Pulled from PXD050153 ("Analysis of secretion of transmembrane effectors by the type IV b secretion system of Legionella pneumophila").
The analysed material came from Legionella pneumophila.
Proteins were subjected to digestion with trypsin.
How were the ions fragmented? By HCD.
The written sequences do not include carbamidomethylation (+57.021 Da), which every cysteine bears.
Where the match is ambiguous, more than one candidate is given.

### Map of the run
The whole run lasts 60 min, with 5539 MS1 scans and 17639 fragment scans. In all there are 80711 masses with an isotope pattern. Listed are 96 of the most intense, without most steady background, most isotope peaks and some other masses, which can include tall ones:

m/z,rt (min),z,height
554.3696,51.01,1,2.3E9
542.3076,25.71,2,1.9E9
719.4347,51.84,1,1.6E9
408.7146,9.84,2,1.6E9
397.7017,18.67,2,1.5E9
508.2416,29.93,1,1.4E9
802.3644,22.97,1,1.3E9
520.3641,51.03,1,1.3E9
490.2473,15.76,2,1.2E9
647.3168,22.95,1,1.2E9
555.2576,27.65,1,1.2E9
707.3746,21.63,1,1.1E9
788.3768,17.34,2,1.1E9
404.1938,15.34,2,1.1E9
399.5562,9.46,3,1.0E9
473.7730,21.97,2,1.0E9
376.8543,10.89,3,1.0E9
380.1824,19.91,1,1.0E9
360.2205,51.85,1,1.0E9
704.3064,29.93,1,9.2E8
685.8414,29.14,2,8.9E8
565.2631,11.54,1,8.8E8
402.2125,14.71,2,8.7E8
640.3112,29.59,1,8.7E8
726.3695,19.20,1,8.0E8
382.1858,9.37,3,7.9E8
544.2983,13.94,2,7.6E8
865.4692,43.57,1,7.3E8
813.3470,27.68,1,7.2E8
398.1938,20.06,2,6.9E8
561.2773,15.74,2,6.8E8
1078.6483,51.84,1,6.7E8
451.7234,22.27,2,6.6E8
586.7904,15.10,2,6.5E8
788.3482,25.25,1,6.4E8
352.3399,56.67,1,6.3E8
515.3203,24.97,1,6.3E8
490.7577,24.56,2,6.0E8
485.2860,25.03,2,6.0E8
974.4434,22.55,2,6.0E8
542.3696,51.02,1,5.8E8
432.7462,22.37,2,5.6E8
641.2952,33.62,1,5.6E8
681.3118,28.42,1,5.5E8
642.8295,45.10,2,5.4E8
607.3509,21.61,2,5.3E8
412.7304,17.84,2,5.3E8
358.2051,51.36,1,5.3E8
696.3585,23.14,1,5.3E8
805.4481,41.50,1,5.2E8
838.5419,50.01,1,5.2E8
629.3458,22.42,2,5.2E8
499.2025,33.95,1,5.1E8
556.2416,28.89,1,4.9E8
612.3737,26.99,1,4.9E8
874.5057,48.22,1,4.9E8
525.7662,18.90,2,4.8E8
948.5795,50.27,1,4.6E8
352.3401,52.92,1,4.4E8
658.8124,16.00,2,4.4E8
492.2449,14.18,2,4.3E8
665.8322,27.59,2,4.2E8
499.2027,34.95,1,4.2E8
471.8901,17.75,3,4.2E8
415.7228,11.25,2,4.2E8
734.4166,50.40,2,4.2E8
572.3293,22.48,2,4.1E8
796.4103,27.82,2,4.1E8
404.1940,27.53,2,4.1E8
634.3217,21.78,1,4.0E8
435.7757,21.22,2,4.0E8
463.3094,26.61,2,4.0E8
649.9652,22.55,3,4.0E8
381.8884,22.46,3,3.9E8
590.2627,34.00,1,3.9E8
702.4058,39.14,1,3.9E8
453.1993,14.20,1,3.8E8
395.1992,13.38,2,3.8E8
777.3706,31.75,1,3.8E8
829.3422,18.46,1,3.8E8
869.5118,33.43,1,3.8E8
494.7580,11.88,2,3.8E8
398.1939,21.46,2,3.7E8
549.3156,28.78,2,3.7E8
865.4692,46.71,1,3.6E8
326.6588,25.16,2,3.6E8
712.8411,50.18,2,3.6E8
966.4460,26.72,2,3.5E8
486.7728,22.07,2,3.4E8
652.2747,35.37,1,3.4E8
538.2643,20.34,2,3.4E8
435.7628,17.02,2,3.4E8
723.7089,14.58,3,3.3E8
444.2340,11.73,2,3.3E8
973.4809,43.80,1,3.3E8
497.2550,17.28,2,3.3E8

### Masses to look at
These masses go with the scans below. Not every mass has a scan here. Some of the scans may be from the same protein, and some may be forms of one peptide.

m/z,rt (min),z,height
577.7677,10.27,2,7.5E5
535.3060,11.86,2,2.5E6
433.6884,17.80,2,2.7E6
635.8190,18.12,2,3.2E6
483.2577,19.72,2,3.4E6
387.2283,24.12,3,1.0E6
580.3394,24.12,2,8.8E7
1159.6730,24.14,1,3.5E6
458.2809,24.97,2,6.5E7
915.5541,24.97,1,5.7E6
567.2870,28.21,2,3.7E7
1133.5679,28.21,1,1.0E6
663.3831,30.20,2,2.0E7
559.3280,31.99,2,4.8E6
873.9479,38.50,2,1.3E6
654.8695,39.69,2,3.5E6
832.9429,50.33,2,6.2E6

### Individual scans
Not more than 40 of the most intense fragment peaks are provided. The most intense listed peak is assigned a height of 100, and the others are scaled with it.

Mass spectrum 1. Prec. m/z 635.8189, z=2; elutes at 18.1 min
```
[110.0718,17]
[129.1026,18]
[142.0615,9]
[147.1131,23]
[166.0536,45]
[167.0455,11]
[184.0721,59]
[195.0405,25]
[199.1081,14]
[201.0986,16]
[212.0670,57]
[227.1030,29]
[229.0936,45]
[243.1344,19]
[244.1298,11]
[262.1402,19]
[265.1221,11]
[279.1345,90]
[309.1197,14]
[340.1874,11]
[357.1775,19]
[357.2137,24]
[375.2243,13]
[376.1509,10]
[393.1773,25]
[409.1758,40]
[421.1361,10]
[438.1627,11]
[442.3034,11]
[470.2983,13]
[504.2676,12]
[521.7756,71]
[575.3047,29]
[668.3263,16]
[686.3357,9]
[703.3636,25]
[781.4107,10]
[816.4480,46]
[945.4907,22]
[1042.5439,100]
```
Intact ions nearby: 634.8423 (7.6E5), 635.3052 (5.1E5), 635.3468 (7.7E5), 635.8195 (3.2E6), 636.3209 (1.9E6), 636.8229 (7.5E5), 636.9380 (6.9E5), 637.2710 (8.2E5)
Annotated peaks: y1 +K 147.1131, y2 +D 262.1402, y3 +I 375.2243, y4 +E 504.2676, y5 +A 575.3047, y6 +Q 703.3636, y7 +L 816.4480, y8 +E 945.4907, y9 +P 1042.5439, y9²⁺ 521.7756, b2 +NN 229.0936, y1-H2O 129.1026, y2-H2O 244.1298, y3-H2O 357.2137, y6-NH3 686.3357, b2-NH3 212.0670, b3-NH3 309.1197, b4-NH3 438.1627, a2 201.0986, internal PE-CO 199.1081, internal PE 227.1030, internal EL 243.1344, internal PEL 340.1874, internal PELQAE 668.3263
Matches:
- NNPELQAEIDK [0.99]
Source protein: Cobalt/zinc/cadmium efflux RND transporter, outer membrane protein (lpg1006, Q5ZWS9)

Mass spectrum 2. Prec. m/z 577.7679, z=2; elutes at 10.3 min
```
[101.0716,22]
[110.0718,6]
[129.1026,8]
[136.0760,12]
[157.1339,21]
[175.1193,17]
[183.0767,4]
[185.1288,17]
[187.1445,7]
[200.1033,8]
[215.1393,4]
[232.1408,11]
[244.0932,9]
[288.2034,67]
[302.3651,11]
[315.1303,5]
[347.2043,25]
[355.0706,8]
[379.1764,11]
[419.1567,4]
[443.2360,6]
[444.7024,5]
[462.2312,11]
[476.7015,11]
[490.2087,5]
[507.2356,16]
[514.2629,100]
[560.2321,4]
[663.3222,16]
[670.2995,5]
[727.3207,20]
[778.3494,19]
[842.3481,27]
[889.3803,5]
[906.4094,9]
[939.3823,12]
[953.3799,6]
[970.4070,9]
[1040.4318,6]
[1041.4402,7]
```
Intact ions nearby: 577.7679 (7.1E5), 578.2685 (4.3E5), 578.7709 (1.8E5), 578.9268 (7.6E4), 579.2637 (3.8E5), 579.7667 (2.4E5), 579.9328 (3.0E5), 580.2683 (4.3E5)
Annotated peaks: y1 +R 175.1193, y2 +G 232.1408, y3 +M[+15.9949] 379.1764, y4 +Q 507.2356, y5 +Y 670.2995, y6 +G 727.3207, y7 +D 842.3481, y8 +Q 970.4070, y9 +A 1041.4402, b2 +LA 185.1288, y4-CH4SO 443.2360, y4-NH3 490.2087, y6-CH4SO 663.3222, y7-CH4SO 778.3494, y8-CH4SO 906.4094, y8-NH3 953.3799, y8-H2O²⁺ 476.7015, a2 157.1339, internal AQD 315.1303, imm(Q) 101.0716, imm(Y) 136.0760
Matches:
- LAQDGYQM[+15.9949]GR [0.99]
Source protein: Cobalt/zinc/cadmium efflux RND transporter, outer membrane protein (lpg1006, Q5ZWS9)

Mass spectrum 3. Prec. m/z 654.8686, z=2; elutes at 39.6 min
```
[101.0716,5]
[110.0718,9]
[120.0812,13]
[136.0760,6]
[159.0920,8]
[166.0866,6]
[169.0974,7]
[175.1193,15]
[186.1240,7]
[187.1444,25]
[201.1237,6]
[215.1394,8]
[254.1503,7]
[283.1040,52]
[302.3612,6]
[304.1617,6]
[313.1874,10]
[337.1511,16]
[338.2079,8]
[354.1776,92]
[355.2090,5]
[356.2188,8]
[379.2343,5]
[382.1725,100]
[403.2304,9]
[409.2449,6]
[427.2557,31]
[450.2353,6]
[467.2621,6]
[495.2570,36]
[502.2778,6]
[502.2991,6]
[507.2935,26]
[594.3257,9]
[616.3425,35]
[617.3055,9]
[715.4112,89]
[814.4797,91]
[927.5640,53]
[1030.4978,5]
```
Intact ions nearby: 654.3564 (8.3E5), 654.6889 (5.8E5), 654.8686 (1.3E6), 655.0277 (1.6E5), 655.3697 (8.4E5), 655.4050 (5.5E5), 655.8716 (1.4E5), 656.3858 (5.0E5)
Annotated peaks: y1 +R 175.1193, y2 +E 304.1617, y3 +V 403.2304, y4 +V 502.2991, y5 +N 616.3425, y6 +V 715.4112, y7 +V 814.4797, y8 +L 927.5640, b3 +[-17.0265]-QGN 283.1040, b4 +V 382.1725, b5 +L 495.2570, b6 +V 594.3257, a4 354.1776, a5 467.2621, internal VVN 313.1874, imm(Q) 101.0716
Matches:
- [-17.0265]-QGNVLVVNVVER [0.99]
Source protein: Outer membrane protein assembly factor BamA (bamA, Q5ZY66)

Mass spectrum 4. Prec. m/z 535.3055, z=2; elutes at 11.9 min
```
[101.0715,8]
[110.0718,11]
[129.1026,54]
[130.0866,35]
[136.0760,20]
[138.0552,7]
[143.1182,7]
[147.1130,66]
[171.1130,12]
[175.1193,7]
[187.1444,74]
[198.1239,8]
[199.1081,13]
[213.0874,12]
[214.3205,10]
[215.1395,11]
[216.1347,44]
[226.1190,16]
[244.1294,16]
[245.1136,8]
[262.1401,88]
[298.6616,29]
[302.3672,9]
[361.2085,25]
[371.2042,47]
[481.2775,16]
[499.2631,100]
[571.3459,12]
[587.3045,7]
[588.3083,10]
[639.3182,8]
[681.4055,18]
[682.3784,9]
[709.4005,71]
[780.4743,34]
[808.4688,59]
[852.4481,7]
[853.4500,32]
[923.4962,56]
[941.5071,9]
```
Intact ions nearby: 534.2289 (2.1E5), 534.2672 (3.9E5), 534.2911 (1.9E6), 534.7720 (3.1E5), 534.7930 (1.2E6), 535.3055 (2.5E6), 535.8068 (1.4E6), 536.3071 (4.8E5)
Annotated peaks: y1 +K 147.1130, y2 +D 262.1401, y3 +V 361.2085, y5 +PL 571.3459, b3 +RVD 371.2042, b4 +Q 499.2631, b5²⁺ +P 298.6616, b6 +L 709.4005, b7 +V 808.4688, b8 +D 923.4962, y1-H2O 129.1026, y1-NH3 130.0866, y2-H2O 244.1294, y2-NH3 245.1136, y6-NH3 682.3784, a6 681.4055, a7 780.4743, internal QP-CO 198.1239, internal QP 226.1190, imm(Q) 101.0715
Matches:
- RVDQPLVDK [0.99]
Source protein: Cobalt/zinc/cadmium efflux RND transporter, outer membrane protein (lpg1006, Q5ZWS9)

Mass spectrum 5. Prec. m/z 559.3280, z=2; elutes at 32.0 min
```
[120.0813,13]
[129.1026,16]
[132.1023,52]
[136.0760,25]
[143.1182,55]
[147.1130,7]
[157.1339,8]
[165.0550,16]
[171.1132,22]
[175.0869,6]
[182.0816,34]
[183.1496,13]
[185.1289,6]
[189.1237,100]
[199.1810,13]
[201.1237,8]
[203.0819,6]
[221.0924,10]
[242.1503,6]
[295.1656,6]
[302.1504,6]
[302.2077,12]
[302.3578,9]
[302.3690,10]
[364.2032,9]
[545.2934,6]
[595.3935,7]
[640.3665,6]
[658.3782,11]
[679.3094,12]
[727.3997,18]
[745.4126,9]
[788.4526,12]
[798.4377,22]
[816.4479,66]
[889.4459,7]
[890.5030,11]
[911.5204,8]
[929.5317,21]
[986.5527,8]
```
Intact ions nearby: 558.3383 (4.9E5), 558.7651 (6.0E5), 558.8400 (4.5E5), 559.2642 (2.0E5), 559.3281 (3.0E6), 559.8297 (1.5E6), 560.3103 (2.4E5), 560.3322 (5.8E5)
Annotated peaks: y1 +L 132.1023, y2 +G 189.1237, y3 +I 302.2077, b5 545.2934, b6 +I 658.3782, b7 +S 745.4126, b8 +A 816.4479, b9 +I 929.5317, b10 +G 986.5527, y2-H2O 171.1132, b6-H2O 640.3665, b7-H2O 727.3997, b7-H2O²⁺ 364.2032, b8-H2O 798.4377, b9-H2O 911.5204, a8 788.4526, internal AI-CO 157.1339, internal AI 185.1289, internal VT 201.1237, internal AIG 242.1503
Matches:
- KVTESISAIGL [0.99]
Source protein: Outer membrane protein assembly factor BamA (bamA, Q5ZY66)

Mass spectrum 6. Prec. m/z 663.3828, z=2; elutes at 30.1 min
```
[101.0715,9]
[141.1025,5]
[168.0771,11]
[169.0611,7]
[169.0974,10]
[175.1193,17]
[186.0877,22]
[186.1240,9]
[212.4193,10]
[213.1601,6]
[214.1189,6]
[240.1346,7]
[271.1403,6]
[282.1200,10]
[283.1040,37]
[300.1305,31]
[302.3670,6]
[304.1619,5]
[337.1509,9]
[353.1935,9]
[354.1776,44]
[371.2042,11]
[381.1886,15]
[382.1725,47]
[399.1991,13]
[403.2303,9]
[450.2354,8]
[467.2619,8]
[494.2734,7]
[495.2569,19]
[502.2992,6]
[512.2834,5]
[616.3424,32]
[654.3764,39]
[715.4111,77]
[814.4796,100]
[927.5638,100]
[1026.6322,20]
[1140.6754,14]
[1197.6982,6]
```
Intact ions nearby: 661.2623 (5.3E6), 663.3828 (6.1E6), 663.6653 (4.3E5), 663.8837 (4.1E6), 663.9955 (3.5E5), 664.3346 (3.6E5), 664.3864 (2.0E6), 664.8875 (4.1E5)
Against scan 3, this peptide measures about 17.03 Da heavier. Shared peaks include that scan's y1, y2, y3, y4, y5, y6, y7 and y8. Shifted by that mass: scan 3's b3 to 300.1305, b4 to 399.1991, b5 to 512.2834.
Annotated peaks: y1 +R 175.1193, y2 +E 304.1619, y3 +V 403.2303, y4 +V 502.2992, y5 +N 616.3424, y6 +V 715.4111, y7 +V 814.4796, y8 +L 927.5638, y9 +V 1026.6322, y10 +N 1140.6754, y11 +G 1197.6982, b2 +QG 186.0877, b3 +N 300.1305, b4 +V 399.1991, b5 +L 512.2834, b2-H2O 168.0771, b2-NH3 169.0611, b3-H2O 282.1200, b3-NH3 283.1040, b4-H2O 381.1886, b4-NH3 382.1725, b5-H2O 494.2734, b5-NH3 495.2569, a1 101.0715, a4 371.2042, precursor-H2O²⁺ 654.3764, internal NV-CO 186.1240, internal VL 213.1601, internal NV 214.1189, internal GNV 271.1403
Matches:
- QGNVLVVNVVER [0.99]
Source protein: Outer membrane protein assembly factor BamA (bamA, Q5ZY66)

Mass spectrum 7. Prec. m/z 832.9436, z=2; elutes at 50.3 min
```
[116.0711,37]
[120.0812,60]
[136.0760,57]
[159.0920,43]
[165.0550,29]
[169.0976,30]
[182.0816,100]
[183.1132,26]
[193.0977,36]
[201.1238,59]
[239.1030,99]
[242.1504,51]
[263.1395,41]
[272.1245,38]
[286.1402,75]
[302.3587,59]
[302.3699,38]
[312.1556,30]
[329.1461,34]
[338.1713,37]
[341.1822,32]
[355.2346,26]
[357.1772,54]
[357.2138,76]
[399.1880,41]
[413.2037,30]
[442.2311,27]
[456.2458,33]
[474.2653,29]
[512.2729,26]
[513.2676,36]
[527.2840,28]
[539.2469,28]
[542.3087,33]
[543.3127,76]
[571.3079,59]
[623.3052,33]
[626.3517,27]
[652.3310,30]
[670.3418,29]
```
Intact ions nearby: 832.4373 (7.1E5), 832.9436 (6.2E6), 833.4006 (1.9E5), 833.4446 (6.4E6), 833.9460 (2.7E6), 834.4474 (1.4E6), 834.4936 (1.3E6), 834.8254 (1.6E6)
Annotated peaks: y1 +Y 182.0816, y2 +G 239.1030, y3 +V 338.1713, y6 +LGD 623.3052, b2 +VT 201.1238, b2-H2O 183.1132, b3-H2O 312.1556, b4-H2O 399.1880, b5-H2O 512.2729, b7-H2O 670.3418, internal AIG 242.1504, internal GDV 272.1245, internal LGD 286.1402, internal GDVG 329.1461, internal AIGL 355.2346, internal ALGD 357.1772, imm(Y) 136.0760
Matches:
- VTESISAIGLALGDVGY [0.90]
Source protein: Outer membrane protein assembly factor BamA (bamA, Q5ZY66)

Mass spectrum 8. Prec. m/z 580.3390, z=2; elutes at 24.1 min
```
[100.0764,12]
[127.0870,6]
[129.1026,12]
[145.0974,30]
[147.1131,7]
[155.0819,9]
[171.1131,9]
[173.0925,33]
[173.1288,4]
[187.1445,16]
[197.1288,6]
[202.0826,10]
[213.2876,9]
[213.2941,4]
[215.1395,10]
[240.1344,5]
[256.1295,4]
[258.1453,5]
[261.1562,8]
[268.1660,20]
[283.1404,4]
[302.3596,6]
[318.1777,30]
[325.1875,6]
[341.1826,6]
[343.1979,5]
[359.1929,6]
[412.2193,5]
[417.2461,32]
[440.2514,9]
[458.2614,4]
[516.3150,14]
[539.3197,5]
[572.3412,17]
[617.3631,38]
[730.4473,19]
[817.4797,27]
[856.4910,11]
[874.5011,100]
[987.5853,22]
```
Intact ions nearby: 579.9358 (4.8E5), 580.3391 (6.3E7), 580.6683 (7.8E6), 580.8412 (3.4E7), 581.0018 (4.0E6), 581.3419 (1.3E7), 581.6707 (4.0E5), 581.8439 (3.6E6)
Annotated peaks: y1 +K 147.1131, y2 +N 261.1562, y3 +G 318.1777, y4 +V 417.2461, y5 +V 516.3150, y6 +T 617.3631, y7 +I 730.4473, y8 +S 817.4797, y9 +G 874.5011, y10 +I 987.5853, b2 +AT 173.0925, b4 +IG 343.1979, y1-H2O 129.1026, y9-H2O 856.4910, b2-H2O 155.0819, b3-H2O 268.1660, b4-H2O 325.1875, b5-H2O 412.2193, a2 145.0974, internal IG 171.1131, internal TI-CO 187.1445, internal TI-H2O 197.1288, internal TI 215.1395, internal IGS-H2O 240.1344, internal IGS 258.1453, internal TIGS 359.1929
Matches:
- ATIGSITVVGNK [0.99]
Source protein: Outer membrane protein assembly factor BamA (bamA, Q5ZY66)

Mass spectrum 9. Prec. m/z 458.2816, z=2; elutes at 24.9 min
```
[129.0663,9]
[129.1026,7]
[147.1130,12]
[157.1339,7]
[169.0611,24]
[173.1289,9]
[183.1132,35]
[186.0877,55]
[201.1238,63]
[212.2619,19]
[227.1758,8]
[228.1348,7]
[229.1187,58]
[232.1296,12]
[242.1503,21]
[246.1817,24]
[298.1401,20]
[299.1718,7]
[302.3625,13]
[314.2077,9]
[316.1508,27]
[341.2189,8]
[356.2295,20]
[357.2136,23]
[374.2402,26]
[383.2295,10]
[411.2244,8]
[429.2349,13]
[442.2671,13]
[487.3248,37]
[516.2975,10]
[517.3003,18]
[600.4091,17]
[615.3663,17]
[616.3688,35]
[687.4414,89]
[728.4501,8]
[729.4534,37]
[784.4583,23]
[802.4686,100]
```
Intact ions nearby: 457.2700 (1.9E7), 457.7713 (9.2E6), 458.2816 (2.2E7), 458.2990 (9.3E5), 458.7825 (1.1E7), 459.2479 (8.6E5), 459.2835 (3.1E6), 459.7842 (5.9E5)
Annotated peaks: y1 +K 147.1130, y2 +V 246.1817, y3 +Q 374.2402, y4 +I 487.3248, y5 +L 600.4091, y6 +S 687.4414, y7 +D 802.4686, b2 +ID 229.1187, b3 +S 316.1508, b4 +L 429.2349, y1-H2O 129.1026, y3-H2O 356.2295, y3-NH3 357.2136, y7-H2O 784.4583, b3-H2O 298.1401, b4-H2O 411.2244, a2 201.1238, internal LI 227.1758, internal QV 228.1348, internal IQ 242.1503, internal SLI 314.2077, internal IQV 341.2189, internal SLIQ 442.2671
Matches:
- IDSLIQVK [0.99]
Source protein: Outer membrane protein assembly factor BamA (bamA, Q5ZY66)

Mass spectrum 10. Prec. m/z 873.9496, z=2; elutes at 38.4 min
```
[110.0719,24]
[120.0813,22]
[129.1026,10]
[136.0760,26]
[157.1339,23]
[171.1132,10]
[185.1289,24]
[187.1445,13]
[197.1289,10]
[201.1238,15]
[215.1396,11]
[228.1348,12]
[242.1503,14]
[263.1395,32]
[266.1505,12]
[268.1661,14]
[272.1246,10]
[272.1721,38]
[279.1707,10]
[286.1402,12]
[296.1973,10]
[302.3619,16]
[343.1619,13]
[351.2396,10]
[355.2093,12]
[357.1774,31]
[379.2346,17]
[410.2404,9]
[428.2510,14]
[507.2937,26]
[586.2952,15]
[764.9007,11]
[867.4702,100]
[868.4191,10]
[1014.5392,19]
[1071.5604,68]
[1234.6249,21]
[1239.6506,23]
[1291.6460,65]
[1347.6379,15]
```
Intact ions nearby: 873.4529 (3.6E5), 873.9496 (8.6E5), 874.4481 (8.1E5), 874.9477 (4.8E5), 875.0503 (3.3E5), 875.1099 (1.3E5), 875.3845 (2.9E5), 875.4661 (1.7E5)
Annotated peaks: y2 +PR 272.1721, y5 +NAE 586.2952, y8 +PAI 867.4702, y9 +F 1014.5392, y10 +G 1071.5604, y11 +Y 1234.6249, y12 +G 1291.6460, b2 +AL 185.1289, b3 +G 242.1503, b4 +D 357.1774, a2 157.1339, internal LG 171.1132, internal IN 228.1348, internal GDV 272.1246, internal LGD 286.1402, imm(F) 120.0813, imm(Y) 136.0760
Matches:
- ALGDVGYGFPAINAEPR [0.99]
Source protein: Outer membrane protein assembly factor BamA (bamA, Q5ZY66)

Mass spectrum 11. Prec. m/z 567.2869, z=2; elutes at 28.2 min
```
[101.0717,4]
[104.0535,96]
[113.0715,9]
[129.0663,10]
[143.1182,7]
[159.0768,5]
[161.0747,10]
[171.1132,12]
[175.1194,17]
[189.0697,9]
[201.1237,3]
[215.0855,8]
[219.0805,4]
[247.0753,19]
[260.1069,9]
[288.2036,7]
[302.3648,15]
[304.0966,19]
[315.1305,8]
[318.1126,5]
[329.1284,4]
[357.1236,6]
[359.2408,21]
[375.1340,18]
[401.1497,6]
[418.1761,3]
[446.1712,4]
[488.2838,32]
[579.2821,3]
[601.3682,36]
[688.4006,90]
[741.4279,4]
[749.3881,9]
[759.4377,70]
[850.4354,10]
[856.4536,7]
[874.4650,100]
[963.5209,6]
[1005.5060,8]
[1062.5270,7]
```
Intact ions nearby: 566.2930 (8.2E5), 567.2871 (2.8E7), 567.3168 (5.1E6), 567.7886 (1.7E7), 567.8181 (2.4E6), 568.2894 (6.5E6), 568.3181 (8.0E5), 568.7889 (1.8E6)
Annotated peaks: y1 +R 175.1194, y2 +L 288.2036, y3 +A 359.2408, y4 +E 488.2838, y5 +L 601.3682, y6 +S 688.4006, y7 +A 759.4377, y8 +D 874.4650, y9 +M 1005.5060, y10 +G 1062.5270, b2 +AG 129.0663, b3 +M 260.1069, b4 +D 375.1340, b5 +A 446.1712, y7-H2O 741.4279, y8-H2O 856.4536, b4-H2O 357.1236, a2 101.0717, a5 418.1761, internal AS 159.0768, internal GM-CO 161.0747, internal GM 189.0697, internal SL 201.1237, internal MD-CO 219.0805, internal MD 247.0753, internal GMD 304.0966, internal MDA 318.1126, imm(M) 104.0535
Matches:
- AGMDASLEALR [0.99]
Source protein: Outer membrane protein assembly factor BamA (bamA, Q5ZY66)

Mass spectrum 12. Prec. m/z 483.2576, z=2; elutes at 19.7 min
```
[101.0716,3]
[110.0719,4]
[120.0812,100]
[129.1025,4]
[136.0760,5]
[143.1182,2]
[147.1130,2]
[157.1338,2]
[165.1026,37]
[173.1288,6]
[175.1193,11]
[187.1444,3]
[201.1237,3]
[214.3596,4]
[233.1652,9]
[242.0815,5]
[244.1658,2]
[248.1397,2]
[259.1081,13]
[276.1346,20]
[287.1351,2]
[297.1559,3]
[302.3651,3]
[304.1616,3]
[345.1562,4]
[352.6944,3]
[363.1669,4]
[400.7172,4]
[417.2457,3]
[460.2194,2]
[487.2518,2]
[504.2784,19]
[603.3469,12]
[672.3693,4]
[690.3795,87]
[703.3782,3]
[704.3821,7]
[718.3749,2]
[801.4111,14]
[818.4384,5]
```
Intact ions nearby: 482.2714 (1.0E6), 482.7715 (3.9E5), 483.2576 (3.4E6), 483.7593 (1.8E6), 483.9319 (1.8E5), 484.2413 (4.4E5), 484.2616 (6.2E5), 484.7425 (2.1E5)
Annotated peaks: y1 +R 175.1193, y2 +E 304.1616, y3 +L 417.2457, y4 +S 504.2784, y5 +V 603.3469, y6 +S 690.3795, y7 +Q 818.4384, b2 +FQ 276.1346, b3 +S 363.1669, y2-NH3 287.1351, y4-NH3 487.2518, y6-H2O 672.3693, y7-NH3 801.4111, y7-H2O²⁺ 400.7172, b2-NH3 259.1081, b3-H2O 345.1562, a2 248.1397, internal SL-CO 173.1288, internal SL 201.1237, imm(Q) 101.0716, imm(F) 120.0812
Matches:
- FQSVSLER [0.99]
Source protein: Outer membrane protein assembly factor BamA (bamA, Q5ZY66)

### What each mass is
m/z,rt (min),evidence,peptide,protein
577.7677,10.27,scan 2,LAQDGYQM[+15.9949]GR,"Cobalt/zinc/cadmium efflux RND transporter, outer membrane protein (Q5ZWS9)"
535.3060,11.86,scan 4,RVDQPLVDK,"Cobalt/zinc/cadmium efflux RND transporter, outer membrane protein (Q5ZWS9)"
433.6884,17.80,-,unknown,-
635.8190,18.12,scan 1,NNPELQAEIDK,"Cobalt/zinc/cadmium efflux RND transporter, outer membrane protein (Q5ZWS9)"
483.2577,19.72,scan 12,FQSVSLER,bamA
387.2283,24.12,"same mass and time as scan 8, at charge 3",ATIGSITVVGNK,bamA
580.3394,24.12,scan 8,ATIGSITVVGNK,bamA
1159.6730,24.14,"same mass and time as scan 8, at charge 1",ATIGSITVVGNK,bamA
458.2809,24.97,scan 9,IDSLIQVK,bamA
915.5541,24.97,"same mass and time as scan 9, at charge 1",IDSLIQVK,bamA
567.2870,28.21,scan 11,AGMDASLEALR,bamA
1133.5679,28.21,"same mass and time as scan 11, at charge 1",AGMDASLEALR,bamA
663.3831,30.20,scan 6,QGNVLVVNVVER,bamA
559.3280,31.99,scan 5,KVTESISAIGL,bamA
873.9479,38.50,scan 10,ALGDVGYGFPAINAEPR,bamA
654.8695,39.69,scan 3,[-17.0265]-QGNVLVVNVVER,bamA
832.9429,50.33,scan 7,VTESISAIGLALGDVGY,bamA

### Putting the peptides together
- Scans 1, 2 and 4: 3 peptides of Cobalt/zinc/cadmium efflux RND transporter, outer membrane protein (lpg1006, Q5ZWS9). These scans cover residues 37-47, 212-220 and 358-367 of its 414 residues.
- Scans 3, 5, 6, 7, 8, 9, 10, 11 and 12: 8 peptides of Outer membrane protein assembly factor BamA (bamA, Q5ZY66). These scans cover residues 94-125, 239-249, 306-313 and 322-349 of its 786 residues.